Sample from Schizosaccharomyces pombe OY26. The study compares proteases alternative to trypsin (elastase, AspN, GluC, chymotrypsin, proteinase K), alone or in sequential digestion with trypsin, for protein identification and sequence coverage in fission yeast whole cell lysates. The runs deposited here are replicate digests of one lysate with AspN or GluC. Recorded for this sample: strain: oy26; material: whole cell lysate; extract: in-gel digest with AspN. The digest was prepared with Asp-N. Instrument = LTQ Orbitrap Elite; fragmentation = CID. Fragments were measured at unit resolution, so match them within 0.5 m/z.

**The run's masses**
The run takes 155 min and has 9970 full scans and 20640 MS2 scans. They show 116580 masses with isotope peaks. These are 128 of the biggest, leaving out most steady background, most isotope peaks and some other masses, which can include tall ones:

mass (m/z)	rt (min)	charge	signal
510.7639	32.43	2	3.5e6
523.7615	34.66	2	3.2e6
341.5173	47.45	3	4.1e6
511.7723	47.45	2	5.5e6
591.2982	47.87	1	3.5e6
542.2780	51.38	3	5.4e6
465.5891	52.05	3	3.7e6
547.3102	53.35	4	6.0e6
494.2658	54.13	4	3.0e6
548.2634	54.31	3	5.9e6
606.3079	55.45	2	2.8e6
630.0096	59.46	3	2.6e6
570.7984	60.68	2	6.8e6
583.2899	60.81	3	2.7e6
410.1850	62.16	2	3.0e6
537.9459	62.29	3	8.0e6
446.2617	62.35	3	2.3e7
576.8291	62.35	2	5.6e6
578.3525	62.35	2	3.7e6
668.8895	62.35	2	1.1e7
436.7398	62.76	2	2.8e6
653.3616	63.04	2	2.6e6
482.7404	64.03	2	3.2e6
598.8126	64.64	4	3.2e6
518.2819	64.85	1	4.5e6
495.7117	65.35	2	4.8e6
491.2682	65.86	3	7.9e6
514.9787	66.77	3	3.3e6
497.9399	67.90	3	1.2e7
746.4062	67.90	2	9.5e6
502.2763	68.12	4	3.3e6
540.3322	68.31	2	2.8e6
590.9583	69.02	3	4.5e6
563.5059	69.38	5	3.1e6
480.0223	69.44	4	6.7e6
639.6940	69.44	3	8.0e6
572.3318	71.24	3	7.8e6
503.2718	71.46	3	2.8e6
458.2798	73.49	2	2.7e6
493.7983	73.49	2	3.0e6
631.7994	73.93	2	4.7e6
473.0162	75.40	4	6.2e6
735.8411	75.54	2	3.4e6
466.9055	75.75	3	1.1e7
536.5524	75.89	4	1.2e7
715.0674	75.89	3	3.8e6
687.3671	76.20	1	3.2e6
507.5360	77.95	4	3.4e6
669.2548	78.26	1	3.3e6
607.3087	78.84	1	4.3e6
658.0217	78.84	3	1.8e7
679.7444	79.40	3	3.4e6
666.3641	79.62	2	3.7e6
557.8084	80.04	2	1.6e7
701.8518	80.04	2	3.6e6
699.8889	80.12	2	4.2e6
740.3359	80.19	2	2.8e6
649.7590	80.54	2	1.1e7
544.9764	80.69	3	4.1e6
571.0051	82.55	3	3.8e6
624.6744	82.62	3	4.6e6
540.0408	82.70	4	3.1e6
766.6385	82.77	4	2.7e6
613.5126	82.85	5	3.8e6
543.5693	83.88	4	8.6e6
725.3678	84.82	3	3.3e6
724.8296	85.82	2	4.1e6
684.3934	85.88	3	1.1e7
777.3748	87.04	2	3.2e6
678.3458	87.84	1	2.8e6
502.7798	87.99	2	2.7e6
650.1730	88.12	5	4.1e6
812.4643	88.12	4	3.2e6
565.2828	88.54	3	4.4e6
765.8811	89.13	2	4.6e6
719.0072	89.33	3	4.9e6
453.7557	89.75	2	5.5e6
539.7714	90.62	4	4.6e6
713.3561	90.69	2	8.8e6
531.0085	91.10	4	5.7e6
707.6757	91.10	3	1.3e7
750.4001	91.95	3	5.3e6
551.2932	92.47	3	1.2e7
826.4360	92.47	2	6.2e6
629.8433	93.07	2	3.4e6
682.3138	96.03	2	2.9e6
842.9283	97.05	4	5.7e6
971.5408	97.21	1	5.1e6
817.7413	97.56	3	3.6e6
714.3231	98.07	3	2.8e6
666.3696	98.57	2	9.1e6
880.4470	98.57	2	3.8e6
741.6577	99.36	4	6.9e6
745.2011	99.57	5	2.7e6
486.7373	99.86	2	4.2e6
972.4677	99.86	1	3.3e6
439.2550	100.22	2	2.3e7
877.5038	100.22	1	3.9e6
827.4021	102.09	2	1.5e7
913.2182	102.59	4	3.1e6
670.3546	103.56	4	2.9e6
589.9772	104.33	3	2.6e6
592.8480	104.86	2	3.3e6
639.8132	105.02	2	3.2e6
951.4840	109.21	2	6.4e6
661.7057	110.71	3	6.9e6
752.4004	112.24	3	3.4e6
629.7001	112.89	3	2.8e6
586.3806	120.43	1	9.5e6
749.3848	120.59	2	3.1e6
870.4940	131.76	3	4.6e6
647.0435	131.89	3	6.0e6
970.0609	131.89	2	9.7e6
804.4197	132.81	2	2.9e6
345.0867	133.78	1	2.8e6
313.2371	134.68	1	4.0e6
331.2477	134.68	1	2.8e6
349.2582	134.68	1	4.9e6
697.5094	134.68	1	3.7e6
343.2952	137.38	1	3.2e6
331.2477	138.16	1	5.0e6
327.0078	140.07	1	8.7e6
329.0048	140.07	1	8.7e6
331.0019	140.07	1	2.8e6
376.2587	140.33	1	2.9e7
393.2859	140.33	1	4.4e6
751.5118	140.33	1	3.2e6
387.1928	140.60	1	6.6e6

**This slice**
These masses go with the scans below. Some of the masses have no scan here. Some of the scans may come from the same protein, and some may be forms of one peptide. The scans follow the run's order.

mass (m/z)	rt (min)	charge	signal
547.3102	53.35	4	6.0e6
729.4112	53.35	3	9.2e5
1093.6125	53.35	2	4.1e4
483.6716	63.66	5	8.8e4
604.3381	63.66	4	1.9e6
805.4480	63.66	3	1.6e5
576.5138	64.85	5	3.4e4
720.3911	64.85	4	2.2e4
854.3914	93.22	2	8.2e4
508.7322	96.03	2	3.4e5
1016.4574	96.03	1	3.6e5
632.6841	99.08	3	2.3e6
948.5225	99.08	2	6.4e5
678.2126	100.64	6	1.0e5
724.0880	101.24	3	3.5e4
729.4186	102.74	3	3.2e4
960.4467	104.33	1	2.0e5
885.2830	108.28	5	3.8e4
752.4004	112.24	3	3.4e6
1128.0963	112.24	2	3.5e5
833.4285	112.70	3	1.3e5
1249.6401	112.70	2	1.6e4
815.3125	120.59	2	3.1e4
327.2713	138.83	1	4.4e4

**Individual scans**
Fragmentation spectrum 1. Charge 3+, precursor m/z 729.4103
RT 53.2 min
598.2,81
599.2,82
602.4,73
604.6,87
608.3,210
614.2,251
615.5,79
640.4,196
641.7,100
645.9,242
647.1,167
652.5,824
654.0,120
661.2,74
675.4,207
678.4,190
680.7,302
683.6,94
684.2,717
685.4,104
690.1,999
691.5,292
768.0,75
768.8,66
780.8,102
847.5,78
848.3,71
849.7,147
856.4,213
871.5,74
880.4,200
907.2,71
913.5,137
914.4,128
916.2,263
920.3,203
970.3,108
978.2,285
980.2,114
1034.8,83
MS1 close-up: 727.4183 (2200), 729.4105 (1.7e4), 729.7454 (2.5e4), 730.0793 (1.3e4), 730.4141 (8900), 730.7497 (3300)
Best match: DIKAAKPKPENKLTYQQLT (prob. 0.90)
From: Enolase 1-1 (eno101, P40370)
Assignments:
598.2,81 = n/a
599.2,82 = n/a
602.4,73 = n/a
604.6,87 = n/a
608.3,210 = n/a
614.2,251 = n/a
615.5,79 = n/a
640.4,196 = n/a
641.7,100 = n/a
645.9,242 = n/a
647.1,167 = n/a
652.5,824 = y5
654.0,120 = n/a
661.2,74 = b12²⁺
675.4,207 = n/a
678.4,190 = n/a
680.7,302 = n/a
683.6,94 = n/a
684.2,717 = n/a
685.4,104 = n/a
690.1,999 = b18³⁺
691.5,292 = n/a
768.0,75 = b14²⁺
768.8,66 = n/a
780.8,102 = y13²⁺
847.5,78 = n/a
848.3,71 = n/a
849.7,147 = b15²⁺
856.4,213 = n/a
871.5,74 = n/a
880.4,200 = y15²⁺
907.2,71 = n/a
913.5,137 = b16²⁺
914.4,128 = n/a
916.2,263 = n/a
920.3,203 = n/a
970.3,108 = n/a
978.2,285 = n/a
980.2,114 = n/a
1034.8,83 = n/a

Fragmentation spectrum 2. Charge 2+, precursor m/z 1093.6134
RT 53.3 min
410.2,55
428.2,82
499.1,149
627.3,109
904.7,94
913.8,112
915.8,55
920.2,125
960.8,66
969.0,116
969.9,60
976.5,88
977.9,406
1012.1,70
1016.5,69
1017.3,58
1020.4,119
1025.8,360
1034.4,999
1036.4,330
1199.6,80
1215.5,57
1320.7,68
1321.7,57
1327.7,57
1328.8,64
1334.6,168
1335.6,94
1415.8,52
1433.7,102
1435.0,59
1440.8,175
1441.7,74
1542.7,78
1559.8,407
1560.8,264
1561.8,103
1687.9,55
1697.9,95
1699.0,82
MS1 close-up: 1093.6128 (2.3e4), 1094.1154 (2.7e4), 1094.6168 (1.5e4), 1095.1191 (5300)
Best match: DIKAAKPKPENKLTYQQLT (prob. 0.99)
From: Enolase 1-1 (eno101, P40370)
Assignments:
410.2,55 = b4-H2O
428.2,82 = b4
499.1,149 = b5
627.3,109 = b6
904.7,94 = b16-H2O²⁺
913.8,112 = b16²⁺
915.8,55 = n/a
920.2,125 = n/a
960.8,66 = n/a
969.0,116 = n/a
969.9,60 = n/a
976.5,88 = y8-H2O
977.9,406 = b17²⁺
1012.1,70 = n/a
1016.5,69 = n/a
1017.3,58 = n/a
1020.4,119 = n/a
1025.8,360 = n/a
1034.4,999 = b18²⁺
1036.4,330 = y18²⁺
1199.6,80 = n/a
1215.5,57 = n/a
1320.7,68 = b12
1321.7,57 = b12 isotope
1327.7,57 = n/a
1328.8,64 = n/a
1334.6,168 = y11
1335.6,94 = y11 isotope
1415.8,52 = b13-H2O
1433.7,102 = b13
1435.0,59 = n/a
1440.8,175 = n/a
1441.7,74 = n/a
1542.7,78 = y13-NH3
1559.8,407 = y13
1560.8,264 = y13 isotope
1561.8,103 = n/a
1687.9,55 = y14
1697.9,95 = b15
1699.0,82 = b15 isotope

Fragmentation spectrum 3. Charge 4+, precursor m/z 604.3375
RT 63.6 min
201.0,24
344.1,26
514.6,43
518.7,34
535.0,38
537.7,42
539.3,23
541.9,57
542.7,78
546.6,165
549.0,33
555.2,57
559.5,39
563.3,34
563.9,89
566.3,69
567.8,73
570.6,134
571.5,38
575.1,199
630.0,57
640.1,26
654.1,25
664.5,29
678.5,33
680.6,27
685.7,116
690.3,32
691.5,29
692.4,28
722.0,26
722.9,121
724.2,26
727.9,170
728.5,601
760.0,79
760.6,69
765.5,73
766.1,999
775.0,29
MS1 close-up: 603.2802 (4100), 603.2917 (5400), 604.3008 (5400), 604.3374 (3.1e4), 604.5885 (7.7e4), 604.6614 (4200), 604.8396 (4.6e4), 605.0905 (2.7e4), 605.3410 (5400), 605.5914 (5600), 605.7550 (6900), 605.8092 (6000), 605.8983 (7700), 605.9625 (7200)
Best match: DLDIKAAKPKPENKLTYQQLT (prob. 0.90)
From: Enolase 1-1 (eno101, P40370)
Assignments:
201.0,24 = a2
344.1,26 = n/a
514.6,43 = n/a
518.7,34 = n/a
535.0,38 = n/a
537.7,42 = n/a
539.3,23 = n/a
541.9,57 = n/a
542.7,78 = n/a
546.6,165 = n/a
549.0,33 = n/a
555.2,57 = n/a
559.5,39 = n/a
563.3,34 = n/a
563.9,89 = n/a
566.3,69 = n/a
567.8,73 = n/a
570.6,134 = n/a
571.5,38 = n/a
575.1,199 = n/a
630.0,57 = n/a
640.1,26 = n/a
654.1,25 = n/a
664.5,29 = n/a
678.5,33 = n/a
680.6,27 = n/a
685.7,116 = b18³⁺ or y18-NH3³⁺
690.3,32 = n/a
691.5,29 = n/a
692.4,28 = n/a
722.0,26 = n/a
722.9,121 = y12-H2O²⁺
724.2,26 = n/a
727.9,170 = n/a
728.5,601 = b19³⁺
760.0,79 = n/a
760.6,69 = n/a
765.5,73 = n/a
766.1,999 = b20³⁺ or b14-H2O²⁺
775.0,29 = b14²⁺

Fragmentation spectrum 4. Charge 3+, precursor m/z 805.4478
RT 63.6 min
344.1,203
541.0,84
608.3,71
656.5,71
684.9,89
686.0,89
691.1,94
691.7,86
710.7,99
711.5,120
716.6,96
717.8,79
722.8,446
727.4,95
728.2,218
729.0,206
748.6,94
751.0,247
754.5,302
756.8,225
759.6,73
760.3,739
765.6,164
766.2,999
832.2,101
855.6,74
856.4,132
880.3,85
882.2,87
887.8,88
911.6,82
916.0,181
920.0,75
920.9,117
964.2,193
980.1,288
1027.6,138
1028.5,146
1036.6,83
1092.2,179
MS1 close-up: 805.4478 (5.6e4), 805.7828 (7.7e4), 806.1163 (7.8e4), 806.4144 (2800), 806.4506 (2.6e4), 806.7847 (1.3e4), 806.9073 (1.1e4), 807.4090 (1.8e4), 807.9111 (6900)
Compared with scan 2, the neutral mass is about 228.11 Da heavier. Moved by the same mass: that scan's b4 to 656.5 (b6 here), b5 to 727.4 (b7 here), b6 to 855.6 (b8 here).
Best match: DLDIKAAKPKPENKLTYQQLT (prob. 0.90)
From: Enolase 1-1 (eno101, P40370)
Assignments:
344.1,203 = b3
541.0,84 = b10²⁺
608.3,71 = n/a
656.5,71 = b6
684.9,89 = n/a
686.0,89 = n/a
691.1,94 = n/a
691.7,86 = n/a
710.7,99 = n/a
711.5,120 = n/a
716.6,96 = n/a
717.8,79 = n/a
722.8,446 = n/a
727.4,95 = b7
728.2,218 = b19³⁺
729.0,206 = n/a
748.6,94 = n/a
751.0,247 = n/a
754.5,302 = n/a
756.8,225 = n/a
759.6,73 = n/a
760.3,739 = n/a
765.6,164 = n/a
766.2,999 = b14-H2O²⁺ or b20³⁺
832.2,101 = n/a
855.6,74 = b8
856.4,132 = n/a
880.3,85 = y15²⁺
882.2,87 = b16²⁺
887.8,88 = n/a
911.6,82 = n/a
916.0,181 = n/a
920.0,75 = n/a
920.9,117 = n/a
964.2,193 = n/a
980.1,288 = n/a
1027.6,138 = n/a
1028.5,146 = n/a
1036.6,83 = n/a
1092.2,179 = n/a

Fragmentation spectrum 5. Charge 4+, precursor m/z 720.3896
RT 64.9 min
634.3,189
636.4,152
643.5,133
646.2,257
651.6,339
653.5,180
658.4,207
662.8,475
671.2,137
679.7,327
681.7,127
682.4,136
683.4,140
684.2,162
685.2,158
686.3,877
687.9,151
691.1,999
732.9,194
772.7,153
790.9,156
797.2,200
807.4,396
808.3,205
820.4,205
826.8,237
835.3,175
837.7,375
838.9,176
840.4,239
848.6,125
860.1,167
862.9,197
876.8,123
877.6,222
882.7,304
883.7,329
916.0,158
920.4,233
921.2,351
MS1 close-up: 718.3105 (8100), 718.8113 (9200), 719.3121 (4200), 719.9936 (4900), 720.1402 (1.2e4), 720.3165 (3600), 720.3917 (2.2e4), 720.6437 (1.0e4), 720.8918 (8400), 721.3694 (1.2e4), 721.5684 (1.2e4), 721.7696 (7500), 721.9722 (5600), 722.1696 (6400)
Best match: DGKYDLDIKAAKPKPENKLTYQQLT picked at isotope +1 (prob. 0.90)
From: Enolase 1-1 (eno101, P40370)
Assignments:
634.3,189 = n/a
636.4,152 = n/a
643.5,133 = n/a
646.2,257 = n/a
651.6,339 = n/a
653.5,180 = n/a
658.4,207 = n/a
662.8,475 = n/a
671.2,137 = n/a
679.7,327 = n/a
681.7,127 = n/a
682.4,136 = n/a
683.4,140 = n/a
684.2,162 = n/a
685.2,158 = n/a
686.3,877 = n/a
687.9,151 = n/a
691.1,999 = y18³⁺
732.9,194 = n/a
772.7,153 = b14²⁺
790.9,156 = n/a
797.2,200 = n/a
807.4,396 = b7
808.3,205 = b7 isotope
820.4,205 = n/a
826.8,237 = n/a
835.3,175 = n/a
837.7,375 = n/a
838.9,176 = n/a
840.4,239 = n/a
848.6,125 = n/a
860.1,167 = n/a
862.9,197 = n/a
876.8,123 = n/a
877.6,222 = n/a
882.7,304 = b23³⁺
883.7,329 = n/a
916.0,158 = n/a
920.4,233 = b8
921.2,351 = n/a

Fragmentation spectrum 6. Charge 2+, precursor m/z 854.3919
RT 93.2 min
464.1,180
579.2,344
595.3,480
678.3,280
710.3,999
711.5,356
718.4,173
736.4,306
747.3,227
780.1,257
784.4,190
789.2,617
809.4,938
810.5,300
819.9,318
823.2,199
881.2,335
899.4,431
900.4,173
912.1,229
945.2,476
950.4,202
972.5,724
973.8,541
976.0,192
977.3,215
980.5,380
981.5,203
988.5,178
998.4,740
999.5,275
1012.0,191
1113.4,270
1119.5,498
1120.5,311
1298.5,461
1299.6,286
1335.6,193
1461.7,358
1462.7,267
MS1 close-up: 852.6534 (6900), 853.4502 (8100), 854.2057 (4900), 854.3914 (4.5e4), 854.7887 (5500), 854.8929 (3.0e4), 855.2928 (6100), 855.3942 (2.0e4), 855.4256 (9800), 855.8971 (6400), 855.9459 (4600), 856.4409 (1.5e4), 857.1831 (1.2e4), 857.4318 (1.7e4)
Best match: DVASSEFYVDGKYDL (prob. 0.99)
From: Enolase 1-1 (eno101, P40370)
Assignments:
464.1,180 = n/a
579.2,344 = n/a
595.3,480 = y5
678.3,280 = n/a
710.3,999 = y6
711.5,356 = y6 isotope
718.4,173 = b7-H2O
736.4,306 = b7
747.3,227 = y13²⁺
780.1,257 = n/a
784.4,190 = n/a
789.2,617 = n/a
809.4,938 = y7
810.5,300 = y7 isotope
819.9,318 = n/a
823.2,199 = n/a
881.2,335 = n/a
899.4,431 = b8
900.4,173 = b8 isotope
912.1,229 = n/a
945.2,476 = n/a
950.4,202 = n/a
972.5,724 = y8
973.8,541 = n/a
976.0,192 = n/a
977.3,215 = n/a
980.5,380 = n/a
981.5,203 = n/a
988.5,178 = n/a
998.4,740 = b9
999.5,275 = b9 isotope
1012.0,191 = n/a
1113.4,270 = b10
1119.5,498 = y9
1120.5,311 = y9 isotope
1298.5,461 = b12
1299.6,286 = b12 isotope
1335.6,193 = y11
1461.7,358 = b13
1462.7,267 = b13 isotope

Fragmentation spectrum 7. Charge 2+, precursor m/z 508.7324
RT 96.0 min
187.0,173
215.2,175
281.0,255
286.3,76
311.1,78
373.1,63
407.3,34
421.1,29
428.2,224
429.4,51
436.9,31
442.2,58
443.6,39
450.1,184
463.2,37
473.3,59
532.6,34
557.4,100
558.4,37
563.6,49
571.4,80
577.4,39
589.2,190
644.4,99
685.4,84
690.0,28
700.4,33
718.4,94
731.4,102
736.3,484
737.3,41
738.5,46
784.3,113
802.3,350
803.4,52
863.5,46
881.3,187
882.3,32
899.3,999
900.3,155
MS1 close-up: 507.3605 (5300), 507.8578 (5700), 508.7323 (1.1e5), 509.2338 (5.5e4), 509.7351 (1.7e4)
Against scan 6, the neutral mass is about 691.32 Da lighter. Shared peaks include scan 6's b7 and b8. Moved by the same mass: that scan's y8 to 281.0 (y2 here), y9 to 428.2 (y3 here), y11 to 644.4 (y5 here).
Best match: DVASSEFYV (prob. 0.99)
From: Enolase 1-1 (eno101, P40370)
Assignments:
187.0,173 = a2
215.2,175 = b2
281.0,255 = y2
286.3,76 = b3
311.1,78 = n/a
373.1,63 = b4
407.3,34 = n/a
421.1,29 = n/a
428.2,224 = y3
429.4,51 = y3 isotope
436.9,31 = n/a
442.2,58 = b5-H2O
443.6,39 = n/a
450.1,184 = n/a
463.2,37 = n/a
473.3,59 = n/a
532.6,34 = n/a
557.4,100 = y4
558.4,37 = y4 isotope
563.6,49 = n/a
571.4,80 = n/a
577.4,39 = n/a
589.2,190 = b6
644.4,99 = y5
685.4,84 = n/a
690.0,28 = n/a
700.4,33 = n/a
718.4,94 = b7-H2O
731.4,102 = y6
736.3,484 = b7
737.3,41 = b7 isotope
738.5,46 = n/a
784.3,113 = y7-H2O
802.3,350 = y7
803.4,52 = y7 isotope
863.5,46 = n/a
881.3,187 = b8-H2O
882.3,32 = b8-H2O isotope
899.3,999 = b8
900.3,155 = b8 isotope

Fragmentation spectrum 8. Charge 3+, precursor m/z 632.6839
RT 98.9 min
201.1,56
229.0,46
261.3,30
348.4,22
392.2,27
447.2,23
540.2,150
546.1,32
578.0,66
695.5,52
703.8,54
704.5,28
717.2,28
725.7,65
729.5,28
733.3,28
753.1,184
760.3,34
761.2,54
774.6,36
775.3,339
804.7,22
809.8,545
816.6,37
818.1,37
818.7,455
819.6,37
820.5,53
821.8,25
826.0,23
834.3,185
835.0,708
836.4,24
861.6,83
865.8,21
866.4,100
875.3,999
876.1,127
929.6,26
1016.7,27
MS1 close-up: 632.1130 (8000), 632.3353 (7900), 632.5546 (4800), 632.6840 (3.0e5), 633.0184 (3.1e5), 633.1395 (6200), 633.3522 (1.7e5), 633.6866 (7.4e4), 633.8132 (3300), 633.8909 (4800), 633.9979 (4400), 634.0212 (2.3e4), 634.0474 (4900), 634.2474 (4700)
Best match: DLYVELSKKYPIVSIE (prob. 0.99)
From: Enolase 1-1 (eno101, P40370)
Assignments:
201.1,56 = a2
229.0,46 = b2
261.3,30 = y2
348.4,22 = y3
392.2,27 = b3
447.2,23 = y4
540.2,150 = b14-H2O³⁺
546.1,32 = n/a
578.0,66 = n/a
695.5,52 = n/a
703.8,54 = n/a
704.5,28 = n/a
717.2,28 = n/a
725.7,65 = b12²⁺
729.5,28 = n/a
733.3,28 = b6
753.1,184 = y13²⁺
760.3,34 = n/a
761.2,54 = n/a
774.6,36 = n/a
775.3,339 = b13²⁺
804.7,22 = n/a
809.8,545 = b14-H2O²⁺ or b14-NH3²⁺
816.6,37 = n/a
818.1,37 = n/a
818.7,455 = b14²⁺
819.6,37 = n/a
820.5,53 = n/a
821.8,25 = n/a
826.0,23 = n/a
834.3,185 = n/a
835.0,708 = y14²⁺
836.4,24 = n/a
861.6,83 = n/a
865.8,21 = n/a
866.4,100 = b15-H2O²⁺ or b15-NH3²⁺
875.3,999 = b15²⁺
876.1,127 = n/a
929.6,26 = n/a
1016.7,27 = n/a

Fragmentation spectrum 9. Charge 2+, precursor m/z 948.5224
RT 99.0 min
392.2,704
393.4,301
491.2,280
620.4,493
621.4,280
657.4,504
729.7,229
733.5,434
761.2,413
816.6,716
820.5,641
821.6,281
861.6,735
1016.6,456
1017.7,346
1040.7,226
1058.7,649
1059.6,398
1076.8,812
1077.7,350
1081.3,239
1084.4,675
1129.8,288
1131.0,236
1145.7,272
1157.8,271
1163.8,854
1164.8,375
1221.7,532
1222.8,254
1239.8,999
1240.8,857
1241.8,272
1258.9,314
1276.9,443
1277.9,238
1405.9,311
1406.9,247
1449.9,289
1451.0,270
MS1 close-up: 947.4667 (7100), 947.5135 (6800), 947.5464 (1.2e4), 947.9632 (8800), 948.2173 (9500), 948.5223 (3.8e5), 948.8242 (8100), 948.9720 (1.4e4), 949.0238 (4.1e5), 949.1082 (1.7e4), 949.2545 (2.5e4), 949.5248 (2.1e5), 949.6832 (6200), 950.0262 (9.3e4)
Best match: DLYVELSKKYPIVSIE (prob. 0.99)
From: Enolase 1-1 (eno101, P40370)
Assignments:
392.2,704 = b3
393.4,301 = n/a
491.2,280 = b4
620.4,493 = b5
621.4,280 = n/a
657.4,504 = y6
729.7,229 = n/a
733.5,434 = b6
761.2,413 = n/a
816.6,716 = n/a
820.5,641 = b7 or y7
821.6,281 = n/a
861.6,735 = n/a
1016.6,456 = n/a
1017.7,346 = n/a
1040.7,226 = n/a
1058.7,649 = b9-H2O
1059.6,398 = b9-H2O isotope
1076.8,812 = y9
1077.7,350 = y9 isotope
1081.3,239 = n/a
1084.4,675 = n/a
1129.8,288 = n/a
1131.0,236 = n/a
1145.7,272 = y10-H2O
1157.8,271 = n/a
1163.8,854 = y10
1164.8,375 = y10 isotope
1221.7,532 = b10-H2O
1222.8,254 = n/a
1239.8,999 = b10
1240.8,857 = b10 isotope
1241.8,272 = n/a
1258.9,314 = n/a
1276.9,443 = y11
1277.9,238 = y11 isotope
1405.9,311 = y12
1406.9,247 = y12 isotope
1449.9,289 = b12
1451.0,270 = b12 isotope

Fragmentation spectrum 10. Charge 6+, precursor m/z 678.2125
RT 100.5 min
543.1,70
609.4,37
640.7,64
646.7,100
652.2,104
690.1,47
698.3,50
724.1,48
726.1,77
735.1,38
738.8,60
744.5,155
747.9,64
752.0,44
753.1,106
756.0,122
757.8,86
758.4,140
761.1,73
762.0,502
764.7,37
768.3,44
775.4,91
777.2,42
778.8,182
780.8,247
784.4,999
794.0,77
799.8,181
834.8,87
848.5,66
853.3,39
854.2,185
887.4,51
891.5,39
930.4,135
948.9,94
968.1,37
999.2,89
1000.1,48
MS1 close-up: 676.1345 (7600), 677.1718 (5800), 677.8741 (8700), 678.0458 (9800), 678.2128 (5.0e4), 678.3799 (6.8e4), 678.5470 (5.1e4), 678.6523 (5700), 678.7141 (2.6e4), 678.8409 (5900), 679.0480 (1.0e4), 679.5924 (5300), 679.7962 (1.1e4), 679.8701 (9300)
Best match: DIKAAKPKPENKLTYQQLTDLYVELSKKYPIVSIE picked at isotope +1 (prob. 0.85); alternatively none of these (prob. 0.15)
From: Enolase 1-1 (eno101, P40370)
Assignments:
543.1,70 = n/a
609.4,37 = b6-H2O
640.7,64 = n/a
646.7,100 = n/a
652.2,104 = n/a
690.1,47 = n/a
698.3,50 = n/a
724.1,48 = n/a
726.1,77 = n/a
735.1,38 = n/a
738.8,60 = n/a
744.5,155 = n/a
747.9,64 = n/a
752.0,44 = n/a
753.1,106 = y13²⁺
756.0,122 = n/a
757.8,86 = n/a
758.4,140 = n/a
761.1,73 = n/a
762.0,502 = b20³⁺
764.7,37 = n/a
768.3,44 = n/a
775.4,91 = n/a
777.2,42 = n/a
778.8,182 = n/a
780.8,247 = n/a
784.4,999 = n/a
794.0,77 = n/a
799.8,181 = b21³⁺
834.8,87 = n/a
848.5,66 = n/a
853.3,39 = n/a
854.2,185 = b22³⁺
887.4,51 = n/a
891.5,39 = n/a
930.4,135 = n/a
948.9,94 = n/a
968.1,37 = n/a
999.2,89 = y17²⁺
1000.1,48 = n/a

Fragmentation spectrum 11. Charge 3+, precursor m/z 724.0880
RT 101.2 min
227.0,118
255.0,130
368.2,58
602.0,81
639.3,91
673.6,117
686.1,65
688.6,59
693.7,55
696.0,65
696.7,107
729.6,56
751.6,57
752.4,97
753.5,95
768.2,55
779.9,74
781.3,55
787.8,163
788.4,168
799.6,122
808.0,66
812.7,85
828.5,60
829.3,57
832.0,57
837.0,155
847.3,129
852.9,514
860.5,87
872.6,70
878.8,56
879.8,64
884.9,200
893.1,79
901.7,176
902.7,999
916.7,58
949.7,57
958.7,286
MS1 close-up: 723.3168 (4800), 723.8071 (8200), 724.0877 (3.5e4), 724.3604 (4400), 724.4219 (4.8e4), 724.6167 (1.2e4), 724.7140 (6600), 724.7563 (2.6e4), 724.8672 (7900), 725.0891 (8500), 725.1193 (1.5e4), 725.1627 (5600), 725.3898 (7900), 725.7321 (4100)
Best match: [Delta:H(2)C(2)]-DLIVEAINKAGYEGKIKIGL (prob. 0.30); alternatively none of these (prob. 0.70)
From: Enolase 1-1 (eno101, P40370), if the peptide is right
Assignments:
227.0,118 = a2
255.0,130 = b2
368.2,58 = b3
602.0,81 = y17³⁺
639.3,91 = n/a
673.6,117 = n/a
686.1,65 = n/a
688.6,59 = n/a
693.7,55 = n/a
696.0,65 = y13²⁺
696.7,107 = n/a
729.6,56 = n/a
751.6,57 = n/a
752.4,97 = y14²⁺ or a7
753.5,95 = n/a
768.2,55 = n/a
779.9,74 = n/a
781.3,55 = n/a
787.8,163 = n/a
788.4,168 = y15²⁺
799.6,122 = n/a
808.0,66 = n/a
812.7,85 = n/a
828.5,60 = n/a
829.3,57 = n/a
832.0,57 = n/a
837.0,155 = n/a
847.3,129 = n/a
852.9,514 = y16²⁺
860.5,87 = n/a
872.6,70 = n/a
878.8,56 = n/a
879.8,64 = n/a
884.9,200 = n/a
893.1,79 = y17-H2O²⁺
901.7,176 = n/a
902.7,999 = n/a
916.7,58 = n/a
949.7,57 = y18-H2O²⁺
958.7,286 = y18²⁺

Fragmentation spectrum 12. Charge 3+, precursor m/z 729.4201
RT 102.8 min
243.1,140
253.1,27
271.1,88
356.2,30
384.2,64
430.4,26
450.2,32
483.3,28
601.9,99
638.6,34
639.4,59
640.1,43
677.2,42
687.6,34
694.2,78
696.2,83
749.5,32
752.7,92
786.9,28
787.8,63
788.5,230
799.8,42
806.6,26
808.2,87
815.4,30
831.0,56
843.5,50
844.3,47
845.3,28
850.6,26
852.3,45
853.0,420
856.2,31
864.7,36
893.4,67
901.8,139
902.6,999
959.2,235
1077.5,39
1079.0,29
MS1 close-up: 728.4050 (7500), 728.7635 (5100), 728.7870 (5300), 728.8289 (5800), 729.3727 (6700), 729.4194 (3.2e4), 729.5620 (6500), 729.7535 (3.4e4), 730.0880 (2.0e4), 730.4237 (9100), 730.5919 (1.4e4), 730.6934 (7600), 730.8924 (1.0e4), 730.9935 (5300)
Best match: [Acetyl]-DLIVEAINKAGYEGKIKIGL (prob. 0.35); alternatively none of these (prob. 0.65)
From: Enolase 1-1 (eno101, P40370), if the peptide is right
Assignments:
243.1,140 = a2
253.1,27 = b2-H2O
271.1,88 = b2
356.2,30 = a3
384.2,64 = b3
430.4,26 = y4
450.2,32 = n/a
483.3,28 = b4
601.9,99 = y17³⁺
638.6,34 = n/a
639.4,59 = n/a
640.1,43 = n/a
677.2,42 = n/a
687.6,34 = n/a
694.2,78 = n/a
696.2,83 = y13²⁺
749.5,32 = n/a
752.7,92 = y14²⁺
786.9,28 = n/a
787.8,63 = n/a
788.5,230 = n/a
799.8,42 = n/a
806.6,26 = n/a
808.2,87 = n/a
815.4,30 = n/a
831.0,56 = n/a
843.5,50 = n/a
844.3,47 = n/a
845.3,28 = n/a
850.6,26 = n/a
852.3,45 = n/a
853.0,420 = y16²⁺
856.2,31 = n/a
864.7,36 = n/a
893.4,67 = n/a
901.8,139 = y17²⁺
902.6,999 = n/a
959.2,235 = n/a
1077.5,39 = y10
1079.0,29 = n/a

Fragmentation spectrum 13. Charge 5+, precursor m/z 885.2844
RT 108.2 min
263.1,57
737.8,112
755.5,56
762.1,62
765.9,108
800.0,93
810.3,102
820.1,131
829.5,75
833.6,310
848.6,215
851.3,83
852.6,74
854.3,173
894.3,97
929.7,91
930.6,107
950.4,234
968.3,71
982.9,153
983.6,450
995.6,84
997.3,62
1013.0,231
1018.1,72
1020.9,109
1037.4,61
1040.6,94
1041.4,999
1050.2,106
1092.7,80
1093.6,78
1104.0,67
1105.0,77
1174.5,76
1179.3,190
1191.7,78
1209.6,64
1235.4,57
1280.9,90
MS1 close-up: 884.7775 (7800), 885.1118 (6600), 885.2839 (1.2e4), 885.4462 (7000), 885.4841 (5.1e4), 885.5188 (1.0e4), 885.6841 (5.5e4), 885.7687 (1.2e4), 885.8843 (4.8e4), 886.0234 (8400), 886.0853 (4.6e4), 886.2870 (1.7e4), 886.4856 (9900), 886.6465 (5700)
Best match: DIKAAKPKPENKLTYQQLTDLYVELSKKYPIVSIEDPF (prob. 0.60); alternatively none of these (prob. 0.40)
From: Enolase 1-1 (eno101, P40370), if the peptide is right
Assignments:
263.1,57 = y2
737.8,112 = n/a
755.5,56 = n/a
762.1,62 = n/a
765.9,108 = n/a
800.0,93 = n/a
810.3,102 = n/a
820.1,131 = n/a
829.5,75 = n/a
833.6,310 = n/a
848.6,215 = n/a
851.3,83 = n/a
852.6,74 = b8
854.3,173 = n/a
894.3,97 = n/a
929.7,91 = n/a
930.6,107 = n/a
950.4,234 = n/a
968.3,71 = n/a
982.9,153 = n/a
983.6,450 = n/a
995.6,84 = n/a
997.3,62 = y25³⁺
1013.0,231 = n/a
1018.1,72 = n/a
1020.9,109 = n/a
1037.4,61 = n/a
1040.6,94 = n/a
1041.4,999 = n/a
1050.2,106 = n/a
1092.7,80 = n/a
1093.6,78 = n/a
1104.0,67 = n/a
1105.0,77 = n/a
1174.5,76 = n/a
1179.3,190 = n/a
1191.7,78 = n/a
1209.6,64 = n/a
1235.4,57 = y21²⁺
1280.9,90 = n/a

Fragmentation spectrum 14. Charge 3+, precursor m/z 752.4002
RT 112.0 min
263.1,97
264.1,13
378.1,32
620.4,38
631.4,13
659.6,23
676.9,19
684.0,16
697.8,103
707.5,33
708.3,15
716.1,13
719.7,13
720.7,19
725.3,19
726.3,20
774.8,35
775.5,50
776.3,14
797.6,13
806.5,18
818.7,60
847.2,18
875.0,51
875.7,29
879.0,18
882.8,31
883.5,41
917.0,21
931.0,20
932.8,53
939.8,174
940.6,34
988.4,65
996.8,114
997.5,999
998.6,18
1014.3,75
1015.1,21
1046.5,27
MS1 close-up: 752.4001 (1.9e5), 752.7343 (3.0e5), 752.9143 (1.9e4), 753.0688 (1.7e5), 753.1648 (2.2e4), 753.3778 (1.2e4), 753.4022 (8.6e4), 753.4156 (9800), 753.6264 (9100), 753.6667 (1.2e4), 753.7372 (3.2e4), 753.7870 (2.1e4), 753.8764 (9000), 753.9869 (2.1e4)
Against scan 8, the neutral mass is about 359.15 Da heavier. Shifted by that mass, divided by the ion's charge: that scan's y3 to 707.5 (y6 here), y13²⁺ to 932.8 (y16²⁺ here), y14²⁺ to 1014.3 (y17²⁺ here).
Best match: DLYVELSKKYPIVSIEDPF (prob. 0.99)
From: Enolase 1-1 (eno101, P40370)
Assignments:
263.1,97 = y2
264.1,13 = n/a
378.1,32 = y3
620.4,38 = n/a
631.4,13 = n/a
659.6,23 = n/a
676.9,19 = n/a
684.0,16 = n/a
697.8,103 = b18³⁺
707.5,33 = y6
708.3,15 = y6 isotope
716.1,13 = n/a
719.7,13 = n/a
720.7,19 = n/a
725.3,19 = n/a
726.3,20 = n/a
774.8,35 = n/a
775.5,50 = n/a
776.3,14 = n/a
797.6,13 = n/a
806.5,18 = n/a
818.7,60 = n/a
847.2,18 = n/a
875.0,51 = n/a
875.7,29 = n/a
879.0,18 = n/a
882.8,31 = n/a
883.5,41 = n/a
917.0,21 = n/a
931.0,20 = n/a
932.8,53 = y16²⁺
939.8,174 = b16²⁺
940.6,34 = n/a
988.4,65 = n/a
996.8,114 = n/a
997.5,999 = b17²⁺
998.6,18 = n/a
1014.3,75 = y17²⁺
1015.1,21 = n/a
1046.5,27 = n/a

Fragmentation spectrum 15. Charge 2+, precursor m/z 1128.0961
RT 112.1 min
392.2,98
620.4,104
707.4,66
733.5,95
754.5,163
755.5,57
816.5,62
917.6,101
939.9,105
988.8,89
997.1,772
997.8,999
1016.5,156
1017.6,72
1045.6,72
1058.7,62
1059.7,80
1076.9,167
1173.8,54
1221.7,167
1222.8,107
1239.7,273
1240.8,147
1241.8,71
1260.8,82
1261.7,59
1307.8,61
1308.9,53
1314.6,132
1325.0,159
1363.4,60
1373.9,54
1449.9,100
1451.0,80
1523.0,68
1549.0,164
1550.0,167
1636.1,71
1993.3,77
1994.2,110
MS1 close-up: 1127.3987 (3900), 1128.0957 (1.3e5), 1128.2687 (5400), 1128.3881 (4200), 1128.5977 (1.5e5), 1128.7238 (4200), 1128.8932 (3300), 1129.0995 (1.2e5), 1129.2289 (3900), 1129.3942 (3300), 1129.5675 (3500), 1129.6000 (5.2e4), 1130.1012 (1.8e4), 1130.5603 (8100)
The same neutral mass as scan 14, at another charge and at about the same time. The peaks in common include that scan's b16²⁺, b17²⁺ and y6.
Best match: DLYVELSKKYPIVSIEDPF (prob. 0.99)
From: Enolase 1-1 (eno101, P40370)
Assignments:
392.2,98 = b3
620.4,104 = y5 or b5
707.4,66 = y6
733.5,95 = b6
754.5,163 = n/a
755.5,57 = n/a
816.5,62 = n/a
917.6,101 = n/a
939.9,105 = b16²⁺
988.8,89 = n/a
997.1,772 = b17²⁺
997.8,999 = n/a
1016.5,156 = y9
1017.6,72 = y9 isotope
1045.6,72 = b18²⁺
1058.7,62 = b9-H2O
1059.7,80 = b9-NH3
1076.9,167 = b9
1173.8,54 = n/a
1221.7,167 = b10-H2O
1222.8,107 = n/a
1239.7,273 = b10
1240.8,147 = b10 isotope
1241.8,71 = n/a
1260.8,82 = n/a
1261.7,59 = n/a
1307.8,61 = y11
1308.9,53 = n/a
1314.6,132 = n/a
1325.0,159 = n/a
1363.4,60 = n/a
1373.9,54 = n/a
1449.9,100 = b12
1451.0,80 = b12 isotope
1523.0,68 = y13
1549.0,164 = b13
1550.0,167 = b13 isotope
1636.1,71 = n/a
1993.3,77 = b17
1994.2,110 = b17 isotope

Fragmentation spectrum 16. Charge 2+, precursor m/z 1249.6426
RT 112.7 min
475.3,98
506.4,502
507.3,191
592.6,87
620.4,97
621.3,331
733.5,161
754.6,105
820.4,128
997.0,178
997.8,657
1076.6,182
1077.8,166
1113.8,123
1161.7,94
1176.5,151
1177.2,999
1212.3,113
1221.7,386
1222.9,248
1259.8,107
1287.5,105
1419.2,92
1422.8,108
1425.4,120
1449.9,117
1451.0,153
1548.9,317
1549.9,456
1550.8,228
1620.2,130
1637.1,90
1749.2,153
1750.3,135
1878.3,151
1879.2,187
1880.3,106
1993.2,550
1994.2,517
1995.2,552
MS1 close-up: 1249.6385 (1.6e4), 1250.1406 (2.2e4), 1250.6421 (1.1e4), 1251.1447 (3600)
Relative to scan 15, the neutral mass is about 243.09 Da heavier. Shared peaks include scan 15's b6, b9, b12, b13 and b17. Shifted by that mass: scan 15's y9 to 1259.8 (y11 here).
Best match: DLYVELSKKYPIVSIEDPFDQ (prob. 0.99)
From: Enolase 1-1 (eno101, P40370)
Assignments:
475.3,98 = n/a
506.4,502 = y4
507.3,191 = y4 isotope
592.6,87 = a5
620.4,97 = b5
621.3,331 = y5
733.5,161 = b6
754.6,105 = n/a
820.4,128 = b7
997.0,178 = n/a
997.8,657 = n/a
1076.6,182 = b9
1077.8,166 = n/a
1113.8,123 = n/a
1161.7,94 = n/a
1176.5,151 = n/a
1177.2,999 = n/a
1212.3,113 = n/a
1221.7,386 = b10-H2O
1222.9,248 = b10-H2O isotope
1259.8,107 = y11
1287.5,105 = n/a
1419.2,92 = n/a
1422.8,108 = y12
1425.4,120 = n/a
1449.9,117 = b12
1451.0,153 = n/a
1548.9,317 = b13
1549.9,456 = n/a
1550.8,228 = n/a
1620.2,130 = n/a
1637.1,90 = n/a
1749.2,153 = b15
1750.3,135 = b15 isotope
1878.3,151 = b16
1879.2,187 = n/a
1880.3,106 = n/a
1993.2,550 = b17
1994.2,517 = b17 isotope
1995.2,552 = n/a

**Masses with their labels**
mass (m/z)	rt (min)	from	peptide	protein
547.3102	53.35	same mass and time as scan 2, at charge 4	DIKAAKPKPENKLTYQQLT	eno101
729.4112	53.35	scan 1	DIKAAKPKPENKLTYQQLT	eno101
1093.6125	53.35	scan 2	DIKAAKPKPENKLTYQQLT	eno101
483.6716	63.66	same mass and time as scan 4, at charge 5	DLDIKAAKPKPENKLTYQQLT	eno101
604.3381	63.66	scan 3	DLDIKAAKPKPENKLTYQQLT	eno101
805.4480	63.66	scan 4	DLDIKAAKPKPENKLTYQQLT	eno101
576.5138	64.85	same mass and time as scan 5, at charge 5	DGKYDLDIKAAKPKPENKLTYQQLT picked at isotope +1	eno101
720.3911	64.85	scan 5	DGKYDLDIKAAKPKPENKLTYQQLT picked at isotope +1	eno101
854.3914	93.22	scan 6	DVASSEFYVDGKYDL	eno101
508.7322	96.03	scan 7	DVASSEFYV	eno101
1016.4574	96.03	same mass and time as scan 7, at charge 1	DVASSEFYV	eno101
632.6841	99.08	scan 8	DLYVELSKKYPIVSIE	eno101
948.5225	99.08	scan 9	DLYVELSKKYPIVSIE	eno101
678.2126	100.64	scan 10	DIKAAKPKPENKLTYQQLTDLYVELSKKYPIVSIE picked at isotope +1	eno101
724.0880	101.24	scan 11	[Delta:H(2)C(2)]-DLIVEAINKAGYEGKIKIGL (only a guess)	eno101, if the peptide is right
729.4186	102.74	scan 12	[Acetyl]-DLIVEAINKAGYEGKIKIGL (only a guess)	eno101, if the peptide is right
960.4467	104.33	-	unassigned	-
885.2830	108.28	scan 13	DIKAAKPKPENKLTYQQLTDLYVELSKKYPIVSIEDPF (uncertain)	eno101, if the peptide is right
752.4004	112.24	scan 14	DLYVELSKKYPIVSIEDPF	eno101
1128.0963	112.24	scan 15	DLYVELSKKYPIVSIEDPF	eno101
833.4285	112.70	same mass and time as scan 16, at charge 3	DLYVELSKKYPIVSIEDPFDQ	eno101
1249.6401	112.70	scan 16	DLYVELSKKYPIVSIEDPFDQ	eno101
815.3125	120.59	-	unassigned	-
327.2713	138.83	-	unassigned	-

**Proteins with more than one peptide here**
- Scans 1, 2, 3, 4, 5, 6, 7, 8, 9, 10, 14, 15 and 16: 9 peptides of Enolase 1-1 (eno101, P40370). These scans cover residues 246-300 of its 439 residues. Scans 11, 12 and 13 may belong here too.